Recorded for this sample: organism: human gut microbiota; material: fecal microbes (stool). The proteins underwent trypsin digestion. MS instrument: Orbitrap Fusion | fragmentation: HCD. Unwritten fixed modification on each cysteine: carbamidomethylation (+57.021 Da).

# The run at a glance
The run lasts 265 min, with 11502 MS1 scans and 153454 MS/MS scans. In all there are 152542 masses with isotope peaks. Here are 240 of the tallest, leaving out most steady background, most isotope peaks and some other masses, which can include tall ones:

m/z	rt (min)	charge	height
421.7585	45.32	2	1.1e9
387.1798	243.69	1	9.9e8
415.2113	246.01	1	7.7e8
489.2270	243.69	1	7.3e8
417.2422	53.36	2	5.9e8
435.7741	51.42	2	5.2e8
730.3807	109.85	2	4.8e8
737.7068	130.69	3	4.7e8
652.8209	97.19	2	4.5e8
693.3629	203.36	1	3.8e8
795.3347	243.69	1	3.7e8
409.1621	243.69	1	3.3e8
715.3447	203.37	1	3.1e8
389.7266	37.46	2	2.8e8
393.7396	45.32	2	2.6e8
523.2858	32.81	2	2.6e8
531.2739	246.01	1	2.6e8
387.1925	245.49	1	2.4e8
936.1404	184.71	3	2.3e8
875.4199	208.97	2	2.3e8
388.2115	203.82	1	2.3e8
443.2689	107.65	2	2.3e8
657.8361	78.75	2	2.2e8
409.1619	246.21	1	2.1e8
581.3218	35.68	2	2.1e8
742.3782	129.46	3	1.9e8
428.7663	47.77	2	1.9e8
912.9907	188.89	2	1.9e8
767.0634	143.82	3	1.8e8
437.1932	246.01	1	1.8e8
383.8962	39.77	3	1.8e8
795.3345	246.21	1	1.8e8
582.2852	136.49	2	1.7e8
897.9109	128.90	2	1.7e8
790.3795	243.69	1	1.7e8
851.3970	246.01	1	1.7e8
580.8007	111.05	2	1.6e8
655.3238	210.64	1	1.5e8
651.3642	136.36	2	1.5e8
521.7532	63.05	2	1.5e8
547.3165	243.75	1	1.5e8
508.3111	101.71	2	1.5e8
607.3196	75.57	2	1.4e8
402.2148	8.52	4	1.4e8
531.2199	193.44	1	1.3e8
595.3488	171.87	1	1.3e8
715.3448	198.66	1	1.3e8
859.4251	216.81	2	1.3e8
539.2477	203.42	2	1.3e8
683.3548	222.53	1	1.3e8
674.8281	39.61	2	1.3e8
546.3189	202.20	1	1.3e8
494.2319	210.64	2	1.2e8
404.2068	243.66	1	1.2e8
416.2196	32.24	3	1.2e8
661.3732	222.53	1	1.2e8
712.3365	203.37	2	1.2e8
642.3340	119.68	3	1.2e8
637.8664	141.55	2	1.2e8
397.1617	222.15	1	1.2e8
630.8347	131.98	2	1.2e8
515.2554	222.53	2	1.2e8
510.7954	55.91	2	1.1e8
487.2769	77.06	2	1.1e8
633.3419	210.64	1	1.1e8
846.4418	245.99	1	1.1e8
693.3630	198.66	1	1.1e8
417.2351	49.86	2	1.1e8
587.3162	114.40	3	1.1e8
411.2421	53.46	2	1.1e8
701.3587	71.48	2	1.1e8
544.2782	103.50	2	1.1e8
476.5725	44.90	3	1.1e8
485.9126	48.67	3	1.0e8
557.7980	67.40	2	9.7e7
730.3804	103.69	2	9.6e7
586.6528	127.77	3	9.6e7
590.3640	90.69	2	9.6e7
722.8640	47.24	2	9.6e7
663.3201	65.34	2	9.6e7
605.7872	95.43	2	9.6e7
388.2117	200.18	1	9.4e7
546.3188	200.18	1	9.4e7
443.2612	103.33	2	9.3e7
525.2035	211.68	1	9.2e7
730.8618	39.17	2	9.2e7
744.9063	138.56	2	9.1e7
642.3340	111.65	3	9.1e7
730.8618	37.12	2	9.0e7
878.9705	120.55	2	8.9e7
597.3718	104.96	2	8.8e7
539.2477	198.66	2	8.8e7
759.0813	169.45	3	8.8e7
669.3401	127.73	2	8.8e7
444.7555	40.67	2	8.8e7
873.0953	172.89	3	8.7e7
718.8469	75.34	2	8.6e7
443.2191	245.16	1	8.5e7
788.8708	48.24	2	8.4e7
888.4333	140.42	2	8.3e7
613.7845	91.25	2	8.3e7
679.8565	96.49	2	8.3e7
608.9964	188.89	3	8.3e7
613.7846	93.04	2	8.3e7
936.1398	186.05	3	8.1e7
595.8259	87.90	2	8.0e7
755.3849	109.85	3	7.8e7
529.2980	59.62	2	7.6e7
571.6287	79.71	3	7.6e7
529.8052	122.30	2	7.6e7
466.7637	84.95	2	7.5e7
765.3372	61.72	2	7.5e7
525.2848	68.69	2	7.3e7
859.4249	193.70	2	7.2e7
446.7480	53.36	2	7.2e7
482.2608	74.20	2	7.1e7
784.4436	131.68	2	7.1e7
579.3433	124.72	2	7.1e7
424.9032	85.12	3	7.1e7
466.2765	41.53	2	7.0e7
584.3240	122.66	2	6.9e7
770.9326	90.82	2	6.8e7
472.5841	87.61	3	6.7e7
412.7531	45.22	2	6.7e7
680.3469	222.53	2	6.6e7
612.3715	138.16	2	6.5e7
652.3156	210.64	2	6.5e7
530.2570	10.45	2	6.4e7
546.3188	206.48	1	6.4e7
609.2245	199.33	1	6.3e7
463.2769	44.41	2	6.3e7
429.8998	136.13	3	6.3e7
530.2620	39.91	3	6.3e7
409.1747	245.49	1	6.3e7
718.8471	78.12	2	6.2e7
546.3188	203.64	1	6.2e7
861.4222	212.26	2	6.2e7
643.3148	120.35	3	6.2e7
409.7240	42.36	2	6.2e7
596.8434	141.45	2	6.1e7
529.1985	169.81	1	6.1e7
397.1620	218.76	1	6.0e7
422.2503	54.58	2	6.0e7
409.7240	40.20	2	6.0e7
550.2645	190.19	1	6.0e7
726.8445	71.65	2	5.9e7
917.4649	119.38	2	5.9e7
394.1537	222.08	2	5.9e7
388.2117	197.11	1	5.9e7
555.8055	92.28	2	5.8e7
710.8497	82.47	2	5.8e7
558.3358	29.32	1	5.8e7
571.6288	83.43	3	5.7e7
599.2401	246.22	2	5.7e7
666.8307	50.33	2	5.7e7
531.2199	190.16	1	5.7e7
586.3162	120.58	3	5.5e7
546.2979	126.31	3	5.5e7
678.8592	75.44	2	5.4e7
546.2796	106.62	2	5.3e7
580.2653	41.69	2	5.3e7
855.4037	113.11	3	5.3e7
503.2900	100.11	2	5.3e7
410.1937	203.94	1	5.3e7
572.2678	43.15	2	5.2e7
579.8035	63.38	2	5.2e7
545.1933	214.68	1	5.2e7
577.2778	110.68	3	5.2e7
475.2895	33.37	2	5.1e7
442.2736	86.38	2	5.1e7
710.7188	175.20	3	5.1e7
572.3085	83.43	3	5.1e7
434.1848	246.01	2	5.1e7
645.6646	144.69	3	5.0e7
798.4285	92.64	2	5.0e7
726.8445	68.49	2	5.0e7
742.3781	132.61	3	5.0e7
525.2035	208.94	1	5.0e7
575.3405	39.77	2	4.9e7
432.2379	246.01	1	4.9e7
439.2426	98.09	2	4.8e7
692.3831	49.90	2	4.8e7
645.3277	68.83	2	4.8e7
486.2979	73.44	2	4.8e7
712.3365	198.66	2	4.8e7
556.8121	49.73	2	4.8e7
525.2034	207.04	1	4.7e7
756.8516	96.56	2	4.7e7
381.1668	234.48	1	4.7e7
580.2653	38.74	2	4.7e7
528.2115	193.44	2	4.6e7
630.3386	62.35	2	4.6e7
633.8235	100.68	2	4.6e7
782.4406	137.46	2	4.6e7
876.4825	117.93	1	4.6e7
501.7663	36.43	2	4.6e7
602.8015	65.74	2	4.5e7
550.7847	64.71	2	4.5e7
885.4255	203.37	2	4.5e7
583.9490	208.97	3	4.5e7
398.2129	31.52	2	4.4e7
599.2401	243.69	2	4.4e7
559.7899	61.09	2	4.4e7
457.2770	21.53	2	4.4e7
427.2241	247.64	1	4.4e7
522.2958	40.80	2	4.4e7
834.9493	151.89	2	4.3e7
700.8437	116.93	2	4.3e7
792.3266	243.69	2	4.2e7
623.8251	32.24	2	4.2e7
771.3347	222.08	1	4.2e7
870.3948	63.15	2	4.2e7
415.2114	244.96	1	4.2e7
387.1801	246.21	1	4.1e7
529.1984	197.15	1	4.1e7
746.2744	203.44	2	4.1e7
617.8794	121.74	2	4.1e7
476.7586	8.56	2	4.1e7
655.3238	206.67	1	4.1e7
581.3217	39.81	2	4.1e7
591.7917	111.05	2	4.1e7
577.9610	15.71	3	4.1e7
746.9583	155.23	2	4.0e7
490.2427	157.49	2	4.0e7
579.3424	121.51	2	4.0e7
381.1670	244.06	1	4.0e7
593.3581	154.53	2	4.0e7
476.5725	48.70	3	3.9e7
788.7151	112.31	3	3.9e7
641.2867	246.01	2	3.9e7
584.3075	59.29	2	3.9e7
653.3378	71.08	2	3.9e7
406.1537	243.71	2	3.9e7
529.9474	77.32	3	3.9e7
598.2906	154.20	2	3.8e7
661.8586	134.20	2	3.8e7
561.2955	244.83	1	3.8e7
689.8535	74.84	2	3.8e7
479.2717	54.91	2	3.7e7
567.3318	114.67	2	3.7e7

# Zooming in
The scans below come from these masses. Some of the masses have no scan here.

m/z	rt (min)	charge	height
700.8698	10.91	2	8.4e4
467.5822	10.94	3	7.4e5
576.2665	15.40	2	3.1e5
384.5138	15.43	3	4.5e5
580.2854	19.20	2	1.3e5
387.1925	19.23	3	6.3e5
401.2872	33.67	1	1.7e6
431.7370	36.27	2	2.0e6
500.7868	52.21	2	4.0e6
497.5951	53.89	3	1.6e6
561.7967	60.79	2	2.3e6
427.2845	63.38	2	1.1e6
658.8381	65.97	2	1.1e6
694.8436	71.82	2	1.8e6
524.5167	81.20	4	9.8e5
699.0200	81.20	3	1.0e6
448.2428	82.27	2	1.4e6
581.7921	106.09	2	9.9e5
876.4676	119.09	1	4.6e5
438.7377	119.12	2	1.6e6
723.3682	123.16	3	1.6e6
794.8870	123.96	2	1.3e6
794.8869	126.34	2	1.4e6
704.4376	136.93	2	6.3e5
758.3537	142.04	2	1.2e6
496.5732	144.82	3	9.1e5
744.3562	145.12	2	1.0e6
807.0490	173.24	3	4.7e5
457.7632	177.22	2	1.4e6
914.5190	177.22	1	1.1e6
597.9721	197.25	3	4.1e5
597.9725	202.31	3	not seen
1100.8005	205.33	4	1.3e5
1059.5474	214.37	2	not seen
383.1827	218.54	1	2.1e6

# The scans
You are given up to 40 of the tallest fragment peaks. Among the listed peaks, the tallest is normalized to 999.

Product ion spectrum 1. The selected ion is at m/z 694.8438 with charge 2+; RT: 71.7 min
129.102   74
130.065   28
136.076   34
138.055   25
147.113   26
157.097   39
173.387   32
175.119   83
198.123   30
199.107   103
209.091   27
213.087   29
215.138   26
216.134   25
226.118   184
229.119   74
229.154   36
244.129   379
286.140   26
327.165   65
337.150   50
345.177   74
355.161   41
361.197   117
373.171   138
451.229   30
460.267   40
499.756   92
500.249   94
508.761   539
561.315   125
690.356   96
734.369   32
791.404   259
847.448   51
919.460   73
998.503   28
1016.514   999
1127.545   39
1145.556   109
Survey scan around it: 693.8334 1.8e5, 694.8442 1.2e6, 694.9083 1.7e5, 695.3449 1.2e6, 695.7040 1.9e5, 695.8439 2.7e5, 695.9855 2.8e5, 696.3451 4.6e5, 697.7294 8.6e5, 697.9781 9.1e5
Candidates: {"SGVEPQTETVWR": "99%"}
Assigned peaks:
  129.102 internal-GV-CO
  157.097 internal-GV
  175.119 y1
  216.134 a3
  226.118 b3-H2O
  229.119 internal-VE
  244.129 b3
  286.140 internal-GVE
  327.165 internal-PQT
  345.177 a4
  355.161 b4-H2O
  361.197 y2
  373.171 b4
  451.229 y7-H2O^2
  460.267 y3
  499.756 y8-H2O^2
  500.249 y8-NH3^2
  508.761 y8^2
  561.315 y4
  690.356 y5
  791.404 y6
  919.460 y7
  998.503 y8-H2O
  1016.514 y8
  1127.545 y9-H2O
  1145.556 y9

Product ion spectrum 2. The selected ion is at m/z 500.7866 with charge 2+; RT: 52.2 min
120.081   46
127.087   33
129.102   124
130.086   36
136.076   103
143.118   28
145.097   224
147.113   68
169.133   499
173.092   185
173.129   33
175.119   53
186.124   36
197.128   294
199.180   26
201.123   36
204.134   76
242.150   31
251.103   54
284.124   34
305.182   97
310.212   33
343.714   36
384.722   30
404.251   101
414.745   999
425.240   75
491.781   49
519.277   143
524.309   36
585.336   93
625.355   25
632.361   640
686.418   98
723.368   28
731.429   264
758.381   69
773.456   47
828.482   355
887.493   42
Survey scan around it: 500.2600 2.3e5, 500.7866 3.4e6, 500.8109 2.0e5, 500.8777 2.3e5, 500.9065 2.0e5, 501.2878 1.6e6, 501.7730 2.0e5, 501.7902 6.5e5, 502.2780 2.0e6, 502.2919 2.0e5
Candidates: {"ATPVLDVTGK": "99%"}
Assigned peaks:
  129.102 y1-H2O
  130.086 y1-NH3
  145.097 a2
  147.113 y1
  169.133 internal-PV-CO
  173.092 b2
  173.129 internal-VT-CO
  186.124 y2-H2O
  197.128 internal-PV
  201.123 internal-VT
  204.134 y2
  242.150 a3
  305.182 y3
  310.212 internal-PVL
  404.251 y4
  414.745 y8^2
  425.240 internal-PVLD
  491.781 parent-H2O^2
  519.277 y5
  524.309 internal-PVLDV
  625.355 internal-PVLDVT
  632.361 y6
  731.429 y7
  828.482 y8

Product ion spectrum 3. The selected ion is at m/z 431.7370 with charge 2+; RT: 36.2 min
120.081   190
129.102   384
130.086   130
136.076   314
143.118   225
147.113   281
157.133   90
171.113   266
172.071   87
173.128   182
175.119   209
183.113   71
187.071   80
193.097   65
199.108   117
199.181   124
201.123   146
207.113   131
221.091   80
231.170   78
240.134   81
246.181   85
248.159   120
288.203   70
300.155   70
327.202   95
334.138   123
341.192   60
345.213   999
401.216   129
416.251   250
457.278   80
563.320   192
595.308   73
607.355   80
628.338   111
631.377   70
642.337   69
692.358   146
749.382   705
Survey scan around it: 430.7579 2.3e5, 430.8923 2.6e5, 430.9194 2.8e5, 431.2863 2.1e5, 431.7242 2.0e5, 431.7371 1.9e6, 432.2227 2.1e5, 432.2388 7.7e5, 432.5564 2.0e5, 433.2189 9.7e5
Candidates: {"LGEFAPTK": "99%"}
Assigned peaks:
  120.081 imm(F)
  129.102 y1-H2O
  130.086 y1-NH3
  143.118 a2
  147.113 y1
  171.113 b2
  187.071 internal-GE
  199.108 internal-PT
  248.159 y2
  300.155 b3
  327.202 y3-H2O
  334.138 internal-GEF
  345.213 y3
  416.251 y4
  563.320 y5
  692.358 y6
  749.382 y7

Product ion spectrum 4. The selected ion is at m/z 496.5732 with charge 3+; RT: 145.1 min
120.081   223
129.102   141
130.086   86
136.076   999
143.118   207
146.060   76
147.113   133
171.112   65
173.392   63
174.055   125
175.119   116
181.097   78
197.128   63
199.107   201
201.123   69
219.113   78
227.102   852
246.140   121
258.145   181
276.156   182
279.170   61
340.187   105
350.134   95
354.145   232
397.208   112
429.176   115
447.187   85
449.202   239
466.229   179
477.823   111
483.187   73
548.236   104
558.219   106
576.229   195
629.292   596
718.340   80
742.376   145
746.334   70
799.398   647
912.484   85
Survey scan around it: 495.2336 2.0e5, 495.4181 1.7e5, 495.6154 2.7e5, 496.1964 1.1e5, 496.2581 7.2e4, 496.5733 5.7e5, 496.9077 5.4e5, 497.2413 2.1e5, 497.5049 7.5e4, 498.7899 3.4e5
Candidates: {"EGYPEIGLYW(kyn)EK": "90%"}
Assigned peaks:
  129.102 y1-H2O
  130.086 y1-NH3
  136.076 imm(Y)
  143.118 internal-IG-CO
  147.113 y1
  171.112 internal-IG
  199.107 internal-PE-CO
  227.102 internal-PE
  258.145 y2-H2O
  276.156 y2
  340.187 internal-PEI
  350.134 b3
  354.145 internal-YW(kyn)
  397.208 internal-PEIG
  429.176 b4-H2O
  447.187 b4
  449.202 y3-NH3
  466.229 y3
  483.187 internal-YW(kyn)E
  548.236 a5
  558.219 b5-H2O
  576.229 b5
  629.292 y4
  718.340 a7
  742.376 y5
  746.334 b7
  799.398 y6
  912.484 y7

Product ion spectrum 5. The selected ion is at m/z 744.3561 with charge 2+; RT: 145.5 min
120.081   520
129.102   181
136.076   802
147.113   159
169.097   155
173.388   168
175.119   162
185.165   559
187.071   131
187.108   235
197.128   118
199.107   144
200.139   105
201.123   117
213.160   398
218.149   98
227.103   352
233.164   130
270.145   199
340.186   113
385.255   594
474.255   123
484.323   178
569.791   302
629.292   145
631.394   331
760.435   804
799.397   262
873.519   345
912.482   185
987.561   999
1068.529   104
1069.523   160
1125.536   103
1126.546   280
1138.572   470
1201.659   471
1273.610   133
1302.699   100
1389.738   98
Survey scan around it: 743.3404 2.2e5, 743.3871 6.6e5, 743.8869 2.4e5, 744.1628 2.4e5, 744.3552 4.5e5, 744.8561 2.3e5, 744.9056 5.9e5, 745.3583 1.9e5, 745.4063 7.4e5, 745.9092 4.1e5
Same neutral mass as scan 4, in a different charge state and at about the same time. Recurring here: scan 4's y1, y4, y6 and y7.
Candidates: {"EGYPEIGLYW(kyn)EK": "85%"}
Assigned peaks:
  129.102 y1-H2O
  136.076 imm(Y)
  147.113 y1
  187.071 b2
  340.186 internal-PEI
  569.791 y9^2
  629.292 y4
  799.397 y6
  912.482 y7
  1138.572 y9

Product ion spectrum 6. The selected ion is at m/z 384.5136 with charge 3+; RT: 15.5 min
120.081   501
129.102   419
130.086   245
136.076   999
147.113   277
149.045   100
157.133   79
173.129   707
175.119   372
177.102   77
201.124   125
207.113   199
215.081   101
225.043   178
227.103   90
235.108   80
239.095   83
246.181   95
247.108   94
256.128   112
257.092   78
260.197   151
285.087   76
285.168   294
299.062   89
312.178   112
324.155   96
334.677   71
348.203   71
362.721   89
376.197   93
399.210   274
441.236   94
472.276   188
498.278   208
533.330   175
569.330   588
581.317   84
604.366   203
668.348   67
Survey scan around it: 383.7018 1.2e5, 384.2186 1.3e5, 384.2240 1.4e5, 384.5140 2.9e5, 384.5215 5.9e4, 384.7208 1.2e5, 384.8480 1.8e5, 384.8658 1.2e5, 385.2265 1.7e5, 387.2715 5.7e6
Candidates: {"NGFTSM(ox)VSHR": "90%"}
Assigned peaks:
  120.081 imm(F)
  175.119 y1
  312.178 y2
  399.210 y3
  498.278 y4
  581.317 y5-CH4SO
  668.348 y6-CH4SO

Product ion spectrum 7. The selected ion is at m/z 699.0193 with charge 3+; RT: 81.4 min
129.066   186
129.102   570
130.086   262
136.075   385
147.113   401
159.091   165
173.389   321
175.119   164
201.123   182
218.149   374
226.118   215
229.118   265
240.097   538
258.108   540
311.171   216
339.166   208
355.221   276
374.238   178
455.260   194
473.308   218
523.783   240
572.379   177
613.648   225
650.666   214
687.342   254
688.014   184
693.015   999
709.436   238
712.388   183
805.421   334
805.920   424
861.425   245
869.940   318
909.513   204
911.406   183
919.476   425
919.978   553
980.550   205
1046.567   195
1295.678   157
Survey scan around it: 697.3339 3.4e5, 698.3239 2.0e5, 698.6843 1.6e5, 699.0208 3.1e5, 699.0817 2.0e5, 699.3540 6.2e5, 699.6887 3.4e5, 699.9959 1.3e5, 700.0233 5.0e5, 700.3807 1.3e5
Candidates: {"EQVEGEKEWAAEHVVGVAK": "99%"}
Assigned peaks:
  129.102 y1-H2O
  130.086 y1-NH3
  147.113 y1
  159.091 imm(W)
  201.123 y2-NH3
  218.149 y2
  229.118 internal-VE
  240.097 b2-H2O
  258.108 b2
  339.166 b3-H2O
  355.221 y7^2
  374.238 y4
  455.260 y9^2
  473.308 y5
  572.379 y6
  693.015 parent-H2O^3
  709.436 y7
  712.388 y13^2
  805.421 y15^2
  805.920 y15^2+i
  869.940 y16^2
  909.513 y9
  911.406 b8-H2O
  919.476 y17^2
  919.978 y17^2+i
  980.550 y10
  1295.678 y12

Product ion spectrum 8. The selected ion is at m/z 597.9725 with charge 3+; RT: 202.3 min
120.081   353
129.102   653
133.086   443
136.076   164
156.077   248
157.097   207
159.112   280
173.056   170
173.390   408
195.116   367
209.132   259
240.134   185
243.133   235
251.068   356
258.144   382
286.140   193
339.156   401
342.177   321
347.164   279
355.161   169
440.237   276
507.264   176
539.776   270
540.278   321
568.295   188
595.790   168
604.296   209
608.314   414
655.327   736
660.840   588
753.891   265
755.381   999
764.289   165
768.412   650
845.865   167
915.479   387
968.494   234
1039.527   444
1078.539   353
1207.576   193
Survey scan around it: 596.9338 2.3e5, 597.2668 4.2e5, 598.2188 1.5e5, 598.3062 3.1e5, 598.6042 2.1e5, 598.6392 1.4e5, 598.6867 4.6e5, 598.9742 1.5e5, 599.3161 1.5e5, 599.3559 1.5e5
Candidates: {"DGLSVLEYFISQHGAR": "99%"}
Assigned peaks:
  120.081 imm(F)
  136.076 imm(Y)
  173.056 b2
  243.133 internal-LE
  258.144 a3
  286.140 b3
  355.161 b4-H2O
  440.237 y4
  539.776 y9^2
  540.278 y9^2+i
  568.295 y5
  604.296 y10^2
  655.327 y6
  660.840 y11^2
  753.891 y13^2
  768.412 y7
  915.479 y8
  1078.539 y9
  1207.576 y10

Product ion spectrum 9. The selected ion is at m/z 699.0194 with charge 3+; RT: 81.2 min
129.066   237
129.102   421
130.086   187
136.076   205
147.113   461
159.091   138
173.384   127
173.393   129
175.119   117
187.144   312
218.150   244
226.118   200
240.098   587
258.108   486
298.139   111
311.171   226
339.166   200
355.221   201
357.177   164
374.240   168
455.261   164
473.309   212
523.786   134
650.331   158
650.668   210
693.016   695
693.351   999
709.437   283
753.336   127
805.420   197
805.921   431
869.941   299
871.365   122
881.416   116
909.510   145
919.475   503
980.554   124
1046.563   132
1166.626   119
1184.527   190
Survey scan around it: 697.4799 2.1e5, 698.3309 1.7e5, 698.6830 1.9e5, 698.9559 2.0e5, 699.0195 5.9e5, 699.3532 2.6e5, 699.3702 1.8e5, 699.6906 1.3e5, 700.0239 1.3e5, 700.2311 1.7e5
The same precursor as scan 7 and at about the same time. Shared peaks include that scan's y7, y7^2, y9, y9^2, y10, y15^2, y16^2 and y17^2.
Candidates: {"EQVEGEKEWAAEHVVGVAK": "99%"}
Assigned peaks:
  129.102 y1-H2O
  130.086 y1-NH3
  147.113 y1
  159.091 imm(W)
  218.150 y2
  240.098 b2-H2O
  258.108 b2
  339.166 b3-H2O
  355.221 y7^2
  357.177 b3
  374.240 y4
  455.261 y9^2
  473.309 y5
  693.016 parent-H2O^3
  693.351 parent-NH3^3
  709.437 y7
  753.336 b13-H2O^2
  805.420 y15^2
  869.941 y16^2
  909.510 y9
  919.475 y17^2
  980.554 y10
  1166.626 y11

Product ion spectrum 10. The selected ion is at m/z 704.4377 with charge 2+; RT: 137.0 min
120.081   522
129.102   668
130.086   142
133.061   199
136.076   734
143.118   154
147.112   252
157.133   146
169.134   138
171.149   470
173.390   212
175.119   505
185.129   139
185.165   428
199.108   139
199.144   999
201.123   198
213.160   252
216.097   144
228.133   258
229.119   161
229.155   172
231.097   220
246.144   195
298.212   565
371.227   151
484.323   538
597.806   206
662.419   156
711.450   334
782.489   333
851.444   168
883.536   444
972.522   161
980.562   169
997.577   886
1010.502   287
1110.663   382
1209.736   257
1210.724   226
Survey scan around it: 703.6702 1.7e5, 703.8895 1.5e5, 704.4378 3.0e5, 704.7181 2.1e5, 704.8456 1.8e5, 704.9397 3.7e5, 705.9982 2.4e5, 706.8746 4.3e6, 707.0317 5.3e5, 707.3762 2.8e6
Candidates: {"VVVLNTANLPLVR": "99%"}
Assigned peaks:
  171.149 a2
  175.119 y1
  185.165 internal-VL-CO
  199.144 b2
  213.160 internal-VL
  216.097 internal-NT
  228.133 internal-LN
  298.212 b3
  484.323 y4
  711.450 y6
  782.489 y7
  883.536 y8
  997.577 y9
  1110.663 y10
  1209.736 y11

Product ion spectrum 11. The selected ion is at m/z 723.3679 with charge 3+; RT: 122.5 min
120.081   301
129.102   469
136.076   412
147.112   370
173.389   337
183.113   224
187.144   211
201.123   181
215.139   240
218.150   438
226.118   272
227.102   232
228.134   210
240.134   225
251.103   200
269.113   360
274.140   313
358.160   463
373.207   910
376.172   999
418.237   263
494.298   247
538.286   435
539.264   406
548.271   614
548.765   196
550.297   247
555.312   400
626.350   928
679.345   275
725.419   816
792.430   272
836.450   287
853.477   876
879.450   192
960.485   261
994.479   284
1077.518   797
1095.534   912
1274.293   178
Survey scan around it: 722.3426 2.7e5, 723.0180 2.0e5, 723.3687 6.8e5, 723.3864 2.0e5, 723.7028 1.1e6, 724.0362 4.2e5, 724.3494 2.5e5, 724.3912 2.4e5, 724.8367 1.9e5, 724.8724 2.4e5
Candidates: unknown

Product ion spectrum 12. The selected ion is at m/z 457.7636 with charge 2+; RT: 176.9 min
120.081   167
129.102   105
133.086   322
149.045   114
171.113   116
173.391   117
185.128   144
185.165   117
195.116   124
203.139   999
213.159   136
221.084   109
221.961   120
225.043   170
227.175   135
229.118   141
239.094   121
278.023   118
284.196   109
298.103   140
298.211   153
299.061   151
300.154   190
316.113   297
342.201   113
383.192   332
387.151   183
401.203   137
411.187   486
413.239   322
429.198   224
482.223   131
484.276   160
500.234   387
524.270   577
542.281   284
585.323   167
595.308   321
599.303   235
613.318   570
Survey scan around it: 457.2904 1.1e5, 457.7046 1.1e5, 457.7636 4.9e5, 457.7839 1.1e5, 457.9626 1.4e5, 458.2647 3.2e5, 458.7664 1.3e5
Candidates: {"EADILAVLA": "99%"}
Assigned peaks:
  171.113 internal-AV
  185.128 y2-H2O
  185.165 internal-VL-CO
  203.139 y2
  213.159 internal-VL
  227.175 internal-IL
  229.118 internal-DI
  284.196 y3-H2O
  298.103 b3-H2O
  298.211 internal-ILA
  300.154 internal-ADI
  316.113 b3
  342.201 internal-DIL
  401.203 a4
  411.187 b4-H2O
  413.239 internal-ADIL
  429.198 b4
  524.270 b5-H2O
  542.281 b5
  585.323 a6
  595.308 b6-H2O
  613.318 b6

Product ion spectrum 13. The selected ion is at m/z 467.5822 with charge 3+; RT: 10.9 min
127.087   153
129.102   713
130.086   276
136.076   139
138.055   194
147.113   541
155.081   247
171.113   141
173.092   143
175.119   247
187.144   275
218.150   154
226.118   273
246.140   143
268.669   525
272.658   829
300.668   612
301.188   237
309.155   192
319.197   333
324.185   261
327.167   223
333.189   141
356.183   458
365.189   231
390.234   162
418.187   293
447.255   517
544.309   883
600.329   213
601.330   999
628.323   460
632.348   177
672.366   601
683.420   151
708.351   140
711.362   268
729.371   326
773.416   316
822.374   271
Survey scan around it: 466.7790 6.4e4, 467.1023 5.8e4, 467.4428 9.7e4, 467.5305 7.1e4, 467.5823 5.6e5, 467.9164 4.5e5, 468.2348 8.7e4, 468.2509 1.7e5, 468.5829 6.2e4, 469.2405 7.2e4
Candidates: {"M(ox)NRPITAGPGATAK": "99%"}
Assigned peaks:
  127.087 internal-GP-CO
  129.102 y1-H2O
  130.086 y1-NH3
  147.113 y1
  155.081 internal-GP
  173.092 internal-TA
  218.150 y2
  226.118 internal-AGP
  272.658 y6^2
  301.188 y3-H2O
  319.197 y3
  327.167 internal-TAGP
  356.183 b6-H2O^2
  365.189 b6^2
  390.234 y4
  418.187 b3
  447.255 y5
  544.309 y6
  600.329 a5
  601.330 y7
  628.323 b5
  672.366 y8
  711.362 b6-H2O
  729.371 b6
  773.416 y9

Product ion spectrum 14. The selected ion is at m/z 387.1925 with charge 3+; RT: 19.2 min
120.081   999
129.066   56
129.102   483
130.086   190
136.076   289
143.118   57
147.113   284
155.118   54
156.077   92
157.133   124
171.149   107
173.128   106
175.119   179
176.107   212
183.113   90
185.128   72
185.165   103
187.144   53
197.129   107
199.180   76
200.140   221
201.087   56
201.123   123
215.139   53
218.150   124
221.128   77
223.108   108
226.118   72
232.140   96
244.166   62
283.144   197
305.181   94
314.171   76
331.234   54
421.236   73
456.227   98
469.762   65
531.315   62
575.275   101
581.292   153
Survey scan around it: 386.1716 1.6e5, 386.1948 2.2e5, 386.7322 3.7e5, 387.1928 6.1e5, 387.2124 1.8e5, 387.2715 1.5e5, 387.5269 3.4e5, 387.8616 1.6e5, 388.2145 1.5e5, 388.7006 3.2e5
Candidates: {"FTSDKFESAK": "99%"}
Assigned peaks:
  120.081 imm(F)
  129.102 y1-H2O
  130.086 y1-NH3
  147.113 y1
  200.140 y2-H2O
  201.123 y2-NH3
  218.150 y2
  221.128 a2
  305.181 y3
  456.227 y8^2
  581.292 y5

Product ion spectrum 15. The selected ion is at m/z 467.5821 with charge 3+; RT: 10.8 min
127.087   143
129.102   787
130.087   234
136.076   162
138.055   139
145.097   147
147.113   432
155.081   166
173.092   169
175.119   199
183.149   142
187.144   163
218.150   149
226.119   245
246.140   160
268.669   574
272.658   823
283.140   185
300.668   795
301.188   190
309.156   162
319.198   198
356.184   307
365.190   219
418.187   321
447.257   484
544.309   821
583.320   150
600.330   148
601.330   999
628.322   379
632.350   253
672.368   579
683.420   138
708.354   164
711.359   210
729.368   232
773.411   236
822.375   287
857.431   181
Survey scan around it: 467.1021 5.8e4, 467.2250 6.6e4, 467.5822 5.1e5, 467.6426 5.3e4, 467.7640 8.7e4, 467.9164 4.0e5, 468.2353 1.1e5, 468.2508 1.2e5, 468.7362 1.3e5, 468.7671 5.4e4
The same precursor as scan 13 and at about the same time. Recurring here: that scan's y2, y3, y5, y6, y6^2, y7, y8 and y9.
Candidates: {"M(ox)NRPITAGPGATAK": "99%"}
Assigned peaks:
  127.087 internal-GP-CO
  129.102 y1-H2O
  130.087 y1-NH3
  145.097 internal-TA-CO
  147.113 y1
  155.081 internal-GP
  173.092 internal-TA
  218.150 y2
  226.119 internal-AGP
  272.658 y6^2
  283.140 internal-AGPG
  301.188 y3-H2O
  319.198 y3
  356.184 b6-H2O^2
  365.190 b6^2
  418.187 b3
  447.257 y5
  544.309 y6
  583.320 y7-H2O
  600.330 a5
  601.330 y7
  628.322 b5
  672.368 y8
  711.359 b6-H2O
  729.368 b6
  773.411 y9
  857.431 b8

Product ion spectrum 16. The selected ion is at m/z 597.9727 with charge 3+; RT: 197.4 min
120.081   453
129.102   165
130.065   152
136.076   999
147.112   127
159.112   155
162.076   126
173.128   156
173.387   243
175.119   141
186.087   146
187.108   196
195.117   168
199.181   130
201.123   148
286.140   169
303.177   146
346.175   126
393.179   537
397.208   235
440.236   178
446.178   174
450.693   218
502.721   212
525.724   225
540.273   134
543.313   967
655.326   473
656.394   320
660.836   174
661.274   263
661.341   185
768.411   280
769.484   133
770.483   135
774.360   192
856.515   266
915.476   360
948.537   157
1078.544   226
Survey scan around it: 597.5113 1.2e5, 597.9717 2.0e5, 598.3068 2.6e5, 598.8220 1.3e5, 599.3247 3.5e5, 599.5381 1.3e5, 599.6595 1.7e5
Same precursor as scan 8, but 5 min earlier. Shared peaks include scan 8's b3, y4, y6, y7, y8, y9 and y11^2.
Candidates: {"DGLSVLEYFISQHGAR": "99%"}
Assigned peaks:
  120.081 imm(F)
  136.076 imm(Y)
  175.119 y1
  286.140 b3
  303.177 y3
  440.236 y4
  655.326 y6
  660.836 y11^2
  661.341 y11^2+i
  768.411 y7
  915.476 y8
  1078.544 y9

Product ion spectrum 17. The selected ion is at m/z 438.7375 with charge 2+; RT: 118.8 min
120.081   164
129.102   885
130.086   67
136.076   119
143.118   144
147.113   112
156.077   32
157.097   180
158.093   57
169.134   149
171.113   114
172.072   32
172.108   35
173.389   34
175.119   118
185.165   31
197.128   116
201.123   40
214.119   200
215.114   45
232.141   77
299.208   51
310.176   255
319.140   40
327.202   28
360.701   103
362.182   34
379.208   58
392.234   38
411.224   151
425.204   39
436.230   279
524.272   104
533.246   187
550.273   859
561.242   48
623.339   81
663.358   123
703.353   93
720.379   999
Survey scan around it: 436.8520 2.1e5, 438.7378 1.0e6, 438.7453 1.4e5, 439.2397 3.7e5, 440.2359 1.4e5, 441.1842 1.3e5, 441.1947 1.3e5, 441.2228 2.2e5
Candidates: {"(carb)-IGINGFGR": "90%"}
Assigned peaks:
  120.081 imm(F)
  129.102 a1
  143.118 internal-GI-CO
  157.097 b1
  158.093 y1-NH3
  171.113 internal-GI
  172.072 internal-NG
  175.119 y1
  214.119 b2
  215.114 y2-NH3
  232.141 y2
  299.208 a3
  319.140 internal-NGF
  327.202 b3
  362.182 y3-NH3
  379.208 y3
  436.230 y4
  533.246 y5-NH3
  550.273 y5
  663.358 y6
  703.353 y7-NH3
  720.379 y7

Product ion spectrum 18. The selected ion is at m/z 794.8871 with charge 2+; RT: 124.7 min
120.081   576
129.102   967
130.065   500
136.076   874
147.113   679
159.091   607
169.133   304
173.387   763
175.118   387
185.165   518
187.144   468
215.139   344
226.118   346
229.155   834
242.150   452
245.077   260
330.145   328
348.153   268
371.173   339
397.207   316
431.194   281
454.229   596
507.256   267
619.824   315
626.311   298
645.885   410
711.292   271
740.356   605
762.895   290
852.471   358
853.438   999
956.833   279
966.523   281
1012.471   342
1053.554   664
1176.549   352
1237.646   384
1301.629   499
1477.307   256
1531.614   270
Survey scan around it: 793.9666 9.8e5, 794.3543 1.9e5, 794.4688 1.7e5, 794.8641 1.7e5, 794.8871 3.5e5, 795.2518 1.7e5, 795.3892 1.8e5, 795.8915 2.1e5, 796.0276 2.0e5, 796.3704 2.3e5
Candidates: {"WTTM(ox)SILNTAGSYK": "99%"}
Assigned peaks:
  129.102 y1-H2O
  136.076 imm(Y)
  147.113 y1
  159.091 imm(W)
  371.173 b3-H2O
  397.207 y3
  454.229 y4
  507.256 y5-H2O
  626.311 y6
  740.356 y7
  853.438 y8
  966.523 y9
  1053.554 y10
  1237.646 y12-CH4SO
  1301.629 y12

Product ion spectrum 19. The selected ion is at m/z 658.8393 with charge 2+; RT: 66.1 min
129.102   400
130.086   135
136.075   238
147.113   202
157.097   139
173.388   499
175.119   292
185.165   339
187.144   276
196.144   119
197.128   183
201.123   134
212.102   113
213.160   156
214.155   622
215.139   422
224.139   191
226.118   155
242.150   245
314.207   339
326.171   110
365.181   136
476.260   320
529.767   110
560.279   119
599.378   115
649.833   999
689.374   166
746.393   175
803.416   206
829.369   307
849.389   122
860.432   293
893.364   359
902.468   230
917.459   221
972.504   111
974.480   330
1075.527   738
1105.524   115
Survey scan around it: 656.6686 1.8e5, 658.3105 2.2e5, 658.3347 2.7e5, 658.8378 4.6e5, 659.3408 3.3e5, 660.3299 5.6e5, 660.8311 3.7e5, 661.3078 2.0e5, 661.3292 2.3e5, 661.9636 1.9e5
Candidates: {"QLTGGGGGGGVGPFR": "99%"}
Assigned peaks:
  129.102 internal-GV-CO
  157.097 internal-GV
  175.119 y1
  187.144 internal-LT-CO
  197.128 internal-LT-H2O
  214.155 a2
  215.139 internal-LT
  224.139 b2-H2O
  242.150 b2
  326.171 b3-NH3
  476.260 y4
  649.833 parent-H2O^2
  689.374 y7
  746.393 y8
  803.416 y9
  860.432 y10
  917.459 y11
  974.480 y12
  1075.527 y13

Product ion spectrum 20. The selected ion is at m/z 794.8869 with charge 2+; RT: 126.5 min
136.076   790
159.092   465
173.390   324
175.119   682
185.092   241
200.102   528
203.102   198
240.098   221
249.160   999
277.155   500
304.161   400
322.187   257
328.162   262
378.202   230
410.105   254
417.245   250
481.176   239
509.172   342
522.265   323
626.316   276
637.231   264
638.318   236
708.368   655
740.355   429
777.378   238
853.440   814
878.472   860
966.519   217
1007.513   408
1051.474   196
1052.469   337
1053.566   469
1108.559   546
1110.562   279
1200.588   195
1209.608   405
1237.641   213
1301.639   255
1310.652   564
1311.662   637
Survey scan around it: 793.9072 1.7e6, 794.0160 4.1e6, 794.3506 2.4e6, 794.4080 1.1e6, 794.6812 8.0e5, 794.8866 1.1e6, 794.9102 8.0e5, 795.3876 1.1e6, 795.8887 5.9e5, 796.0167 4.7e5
Same precursor as scan 18, but 2 min later. Shared peaks include scan 18's y6, y7, y8, y9, y10 and y12.
Candidates: {"WTTM(ox)SILNTAGSYK": "99%"}
Assigned peaks:
  136.076 imm(Y)
  159.092 imm(W)
  626.316 y6
  740.355 y7
  853.440 y8
  966.519 y9
  1053.566 y10
  1200.588 y11
  1237.641 y12-CH4SO
  1301.639 y12

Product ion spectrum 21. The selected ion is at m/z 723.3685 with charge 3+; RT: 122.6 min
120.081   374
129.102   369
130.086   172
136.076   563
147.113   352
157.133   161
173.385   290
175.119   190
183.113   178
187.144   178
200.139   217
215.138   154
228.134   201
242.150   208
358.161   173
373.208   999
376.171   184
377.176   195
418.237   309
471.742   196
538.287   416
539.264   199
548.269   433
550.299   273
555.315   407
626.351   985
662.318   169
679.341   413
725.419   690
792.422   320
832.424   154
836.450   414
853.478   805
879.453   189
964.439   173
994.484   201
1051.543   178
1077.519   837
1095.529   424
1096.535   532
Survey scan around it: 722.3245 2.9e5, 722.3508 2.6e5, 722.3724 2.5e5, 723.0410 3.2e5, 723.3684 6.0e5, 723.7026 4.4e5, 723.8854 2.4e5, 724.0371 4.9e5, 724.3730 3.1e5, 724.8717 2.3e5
Candidates: none found

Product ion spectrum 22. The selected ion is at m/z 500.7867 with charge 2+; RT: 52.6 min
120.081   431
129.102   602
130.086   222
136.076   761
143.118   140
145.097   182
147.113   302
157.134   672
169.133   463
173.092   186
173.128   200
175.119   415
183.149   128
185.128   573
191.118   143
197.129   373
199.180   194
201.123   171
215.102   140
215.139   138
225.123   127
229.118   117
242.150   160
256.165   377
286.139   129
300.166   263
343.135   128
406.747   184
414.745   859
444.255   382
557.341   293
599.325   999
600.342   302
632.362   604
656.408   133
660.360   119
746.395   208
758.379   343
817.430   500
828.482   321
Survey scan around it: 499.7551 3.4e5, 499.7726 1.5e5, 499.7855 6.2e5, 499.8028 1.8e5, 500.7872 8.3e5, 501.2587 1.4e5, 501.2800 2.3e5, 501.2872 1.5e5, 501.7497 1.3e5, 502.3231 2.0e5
Same precursor as scan 2 and at about the same time. The peaks in common include scan 2's b2, y1, y6, y8 and y8^2.
Candidates: {"ATPVLDVTGK": "50%"}
Assigned peaks:
  129.102 y1-H2O
  130.086 y1-NH3
  145.097 a2
  147.113 y1
  173.092 b2
  242.150 a3
  414.745 y8^2
  632.362 y6
  828.482 y8

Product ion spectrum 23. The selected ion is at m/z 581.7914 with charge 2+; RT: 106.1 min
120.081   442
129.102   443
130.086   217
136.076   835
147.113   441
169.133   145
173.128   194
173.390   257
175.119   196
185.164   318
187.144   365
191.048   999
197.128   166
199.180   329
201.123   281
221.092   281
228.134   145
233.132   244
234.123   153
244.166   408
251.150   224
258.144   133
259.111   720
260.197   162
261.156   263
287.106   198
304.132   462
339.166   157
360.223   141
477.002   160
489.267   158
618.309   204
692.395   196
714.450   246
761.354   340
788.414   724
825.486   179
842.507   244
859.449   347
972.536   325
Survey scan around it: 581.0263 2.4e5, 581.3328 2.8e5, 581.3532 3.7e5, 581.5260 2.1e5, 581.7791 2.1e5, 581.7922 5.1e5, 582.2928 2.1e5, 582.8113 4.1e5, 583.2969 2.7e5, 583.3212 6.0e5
Candidates: {"(carb)-M(ox)LAGLEEVNK": "90%"}
Assigned peaks:
  129.102 y1-H2O
  130.086 y1-NH3
  147.113 y1
  191.048 b1
  261.156 y2
  304.132 b2
  360.223 y3
  489.267 y4
  618.309 y5
  788.414 y7
  859.449 y8
  972.536 y9

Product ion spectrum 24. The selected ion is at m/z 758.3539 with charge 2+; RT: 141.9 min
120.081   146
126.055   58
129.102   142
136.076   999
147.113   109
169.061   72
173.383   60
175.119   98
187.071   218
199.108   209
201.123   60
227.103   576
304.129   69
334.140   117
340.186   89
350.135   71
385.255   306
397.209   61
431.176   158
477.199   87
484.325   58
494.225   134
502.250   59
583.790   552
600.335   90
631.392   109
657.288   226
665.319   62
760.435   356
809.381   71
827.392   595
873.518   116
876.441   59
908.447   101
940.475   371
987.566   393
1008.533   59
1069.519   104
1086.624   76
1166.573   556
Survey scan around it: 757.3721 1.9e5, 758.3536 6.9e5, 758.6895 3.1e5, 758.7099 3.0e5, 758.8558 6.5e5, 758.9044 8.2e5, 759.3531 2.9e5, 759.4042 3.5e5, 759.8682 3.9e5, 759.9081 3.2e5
Against scan 4, the neutral mass is about 28.00 Da heavier. Shared peaks include that scan's b3 and y1. Moved by the same mass: scan 4's y3 to 494.225, y4 to 657.288, y6 to 827.392, y7 to 940.475.
Candidates: {"EGYPEIGLYW(diox)EK": "90%"}
Assigned peaks:
  129.102 y1-H2O
  136.076 imm(Y)
  147.113 y1
  169.061 b2-H2O
  187.071 b2
  199.108 internal-PE-CO
  227.103 internal-PE
  340.186 internal-PEI
  350.135 b3
  397.209 internal-PEIG
  477.199 y3-NH3
  494.225 y3
  583.790 y9^2
  657.288 y4
  665.319 y10^2
  809.381 y6-H2O
  827.392 y6
  940.475 y7
  1069.519 y8
  1166.573 y9

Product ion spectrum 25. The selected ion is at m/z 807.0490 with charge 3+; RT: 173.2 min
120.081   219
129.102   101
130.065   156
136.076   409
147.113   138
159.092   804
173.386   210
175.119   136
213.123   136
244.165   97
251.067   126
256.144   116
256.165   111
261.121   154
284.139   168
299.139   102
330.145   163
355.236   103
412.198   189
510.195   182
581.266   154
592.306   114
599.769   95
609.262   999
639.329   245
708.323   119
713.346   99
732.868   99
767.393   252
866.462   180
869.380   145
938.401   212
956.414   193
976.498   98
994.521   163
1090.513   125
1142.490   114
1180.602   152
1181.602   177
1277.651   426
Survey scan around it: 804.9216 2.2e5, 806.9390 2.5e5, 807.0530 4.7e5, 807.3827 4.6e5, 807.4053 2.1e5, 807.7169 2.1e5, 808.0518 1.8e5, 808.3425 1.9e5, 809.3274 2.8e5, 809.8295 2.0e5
Candidates: {"HGEDAVPYSWPWQVSLQYEK": "99%"}
Assigned peaks:
  129.102 y1-H2O
  136.076 imm(Y)
  147.113 y1
  159.092 imm(W)
  284.139 y4^2
  412.198 internal-PWQ
  510.195 b5
  581.266 a6
  609.262 b6
  639.329 y10^2
  767.393 y6
  866.462 y7
  869.380 b8
  938.401 b9-H2O
  956.414 b9
  994.521 y8
  1142.490 b10
  1180.602 y9
  1181.602 y9+i
  1277.651 y10

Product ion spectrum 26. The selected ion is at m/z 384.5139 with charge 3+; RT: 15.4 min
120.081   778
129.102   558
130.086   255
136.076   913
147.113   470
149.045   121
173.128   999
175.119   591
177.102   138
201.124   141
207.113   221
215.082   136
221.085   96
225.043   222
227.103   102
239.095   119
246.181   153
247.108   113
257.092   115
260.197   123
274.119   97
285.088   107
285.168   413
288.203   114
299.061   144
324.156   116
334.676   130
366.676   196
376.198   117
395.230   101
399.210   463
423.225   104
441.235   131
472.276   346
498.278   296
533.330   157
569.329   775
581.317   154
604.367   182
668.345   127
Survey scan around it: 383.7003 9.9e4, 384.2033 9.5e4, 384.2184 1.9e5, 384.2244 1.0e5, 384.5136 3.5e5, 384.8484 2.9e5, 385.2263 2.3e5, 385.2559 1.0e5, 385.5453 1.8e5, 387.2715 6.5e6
Same precursor as scan 6 and at about the same time. Shared peaks include scan 6's y1, y3 and y4.
Candidates: {"NGFTSM(ox)VSHR": "90%"}
Assigned peaks:
  120.081 imm(F)
  175.119 y1
  334.676 y6-CH4SO^2
  366.676 y6^2
  399.210 y3
  498.278 y4
  581.317 y5-CH4SO
  668.345 y6-CH4SO

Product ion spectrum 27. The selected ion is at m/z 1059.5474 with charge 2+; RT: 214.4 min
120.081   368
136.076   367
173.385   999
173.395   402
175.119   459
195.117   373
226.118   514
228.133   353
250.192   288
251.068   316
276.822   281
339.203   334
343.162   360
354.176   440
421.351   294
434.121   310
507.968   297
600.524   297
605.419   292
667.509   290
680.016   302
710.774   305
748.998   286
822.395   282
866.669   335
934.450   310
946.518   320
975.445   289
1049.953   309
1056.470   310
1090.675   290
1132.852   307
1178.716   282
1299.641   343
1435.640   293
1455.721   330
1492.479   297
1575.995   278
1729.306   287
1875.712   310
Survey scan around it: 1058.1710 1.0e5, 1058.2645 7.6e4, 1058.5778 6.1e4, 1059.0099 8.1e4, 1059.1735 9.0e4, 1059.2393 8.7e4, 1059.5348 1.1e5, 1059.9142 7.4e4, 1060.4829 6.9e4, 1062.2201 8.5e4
Candidates: no reliable match

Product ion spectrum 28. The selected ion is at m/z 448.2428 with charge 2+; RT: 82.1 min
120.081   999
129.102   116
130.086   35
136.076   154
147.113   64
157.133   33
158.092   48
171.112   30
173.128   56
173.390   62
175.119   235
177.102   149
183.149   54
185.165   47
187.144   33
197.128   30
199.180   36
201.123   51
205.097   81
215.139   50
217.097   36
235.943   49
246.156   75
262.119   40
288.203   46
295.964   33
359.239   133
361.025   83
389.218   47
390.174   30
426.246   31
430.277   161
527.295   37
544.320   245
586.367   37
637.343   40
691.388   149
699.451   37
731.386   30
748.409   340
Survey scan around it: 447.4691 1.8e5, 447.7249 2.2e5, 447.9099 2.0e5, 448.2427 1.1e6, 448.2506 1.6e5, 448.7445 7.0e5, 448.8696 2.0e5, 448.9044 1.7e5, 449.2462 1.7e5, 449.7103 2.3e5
Candidates: {"FGFNAIAR": "99%"}
Assigned peaks:
  120.081 imm(F)
  158.092 y1-NH3
  175.119 y1
  177.102 a2
  205.097 b2
  246.156 y2
  262.119 internal-FN
  359.239 y3
  390.174 internal-GFNA
  430.277 y4
  527.295 y5-NH3
  544.320 y5
  691.388 y6
  731.386 y7-NH3
  748.409 y7

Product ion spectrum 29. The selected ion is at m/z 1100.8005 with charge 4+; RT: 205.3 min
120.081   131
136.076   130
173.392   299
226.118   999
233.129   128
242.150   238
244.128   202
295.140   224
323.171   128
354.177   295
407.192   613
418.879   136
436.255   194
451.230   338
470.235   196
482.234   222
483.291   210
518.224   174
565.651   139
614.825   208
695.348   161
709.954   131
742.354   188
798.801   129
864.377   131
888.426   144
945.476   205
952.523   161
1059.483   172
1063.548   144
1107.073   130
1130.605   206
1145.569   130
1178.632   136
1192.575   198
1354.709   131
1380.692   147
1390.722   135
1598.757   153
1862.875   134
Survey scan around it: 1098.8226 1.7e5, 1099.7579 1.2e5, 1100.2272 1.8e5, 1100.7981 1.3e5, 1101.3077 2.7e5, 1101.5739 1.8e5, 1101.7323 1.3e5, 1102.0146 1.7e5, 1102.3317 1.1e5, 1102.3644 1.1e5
Candidates: unknown

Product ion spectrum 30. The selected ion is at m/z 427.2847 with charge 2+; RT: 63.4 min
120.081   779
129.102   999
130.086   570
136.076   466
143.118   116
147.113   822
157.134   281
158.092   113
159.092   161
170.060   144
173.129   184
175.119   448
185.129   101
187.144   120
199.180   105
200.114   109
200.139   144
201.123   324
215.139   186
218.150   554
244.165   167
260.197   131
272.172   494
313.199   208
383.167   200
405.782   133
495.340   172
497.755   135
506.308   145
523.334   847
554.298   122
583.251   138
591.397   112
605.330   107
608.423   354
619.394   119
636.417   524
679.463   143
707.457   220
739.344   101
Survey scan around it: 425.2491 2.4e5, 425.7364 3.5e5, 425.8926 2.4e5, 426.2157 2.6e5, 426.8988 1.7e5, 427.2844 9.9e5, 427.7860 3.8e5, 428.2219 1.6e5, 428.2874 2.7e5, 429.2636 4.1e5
Candidates: {"(carb)-RIPIIAK": "90%"}
Assigned peaks:
  129.102 y1-H2O
  130.086 y1-NH3
  147.113 y1
  200.114 b1
  200.139 y2-H2O
  201.123 y2-NH3
  218.150 y2
  313.199 b2
  495.340 a4
  506.308 b4-NH3
  523.334 b4
  608.423 a5
  619.394 b5-NH3
  636.417 b5
  679.463 a6
  707.457 b6

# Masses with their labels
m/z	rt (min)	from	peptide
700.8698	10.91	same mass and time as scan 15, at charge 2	M(ox)NRPITAGPGATAK
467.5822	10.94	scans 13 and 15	M(ox)NRPITAGPGATAK
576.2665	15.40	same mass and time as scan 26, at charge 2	NGFTSM(ox)VSHR
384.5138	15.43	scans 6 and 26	NGFTSM(ox)VSHR
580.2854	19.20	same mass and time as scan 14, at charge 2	FTSDKFESAK
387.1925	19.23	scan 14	FTSDKFESAK
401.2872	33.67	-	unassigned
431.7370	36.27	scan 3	LGEFAPTK
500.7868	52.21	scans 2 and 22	ATPVLDVTGK
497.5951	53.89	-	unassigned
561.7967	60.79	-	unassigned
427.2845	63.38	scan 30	(carb)-RIPIIAK
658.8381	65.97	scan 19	QLTGGGGGGGVGPFR
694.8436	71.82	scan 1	SGVEPQTETVWR
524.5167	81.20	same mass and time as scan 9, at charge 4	EQVEGEKEWAAEHVVGVAK
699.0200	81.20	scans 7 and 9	EQVEGEKEWAAEHVVGVAK
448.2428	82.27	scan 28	FGFNAIAR
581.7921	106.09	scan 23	(carb)-M(ox)LAGLEEVNK
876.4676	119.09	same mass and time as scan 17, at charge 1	(carb)-IGINGFGR
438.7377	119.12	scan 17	(carb)-IGINGFGR
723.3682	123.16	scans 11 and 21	unassigned
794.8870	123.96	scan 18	WTTM(ox)SILNTAGSYK
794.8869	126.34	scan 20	WTTM(ox)SILNTAGSYK
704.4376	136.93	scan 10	VVVLNTANLPLVR
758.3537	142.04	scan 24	EGYPEIGLYW(diox)EK
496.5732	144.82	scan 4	EGYPEIGLYW(kyn)EK
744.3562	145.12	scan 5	EGYPEIGLYW(kyn)EK
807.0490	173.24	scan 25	HGEDAVPYSWPWQVSLQYEK
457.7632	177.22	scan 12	EADILAVLA
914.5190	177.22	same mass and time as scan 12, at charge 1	EADILAVLA
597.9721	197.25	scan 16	DGLSVLEYFISQHGAR
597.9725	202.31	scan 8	DGLSVLEYFISQHGAR
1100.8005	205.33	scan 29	unassigned
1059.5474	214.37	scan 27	unassigned
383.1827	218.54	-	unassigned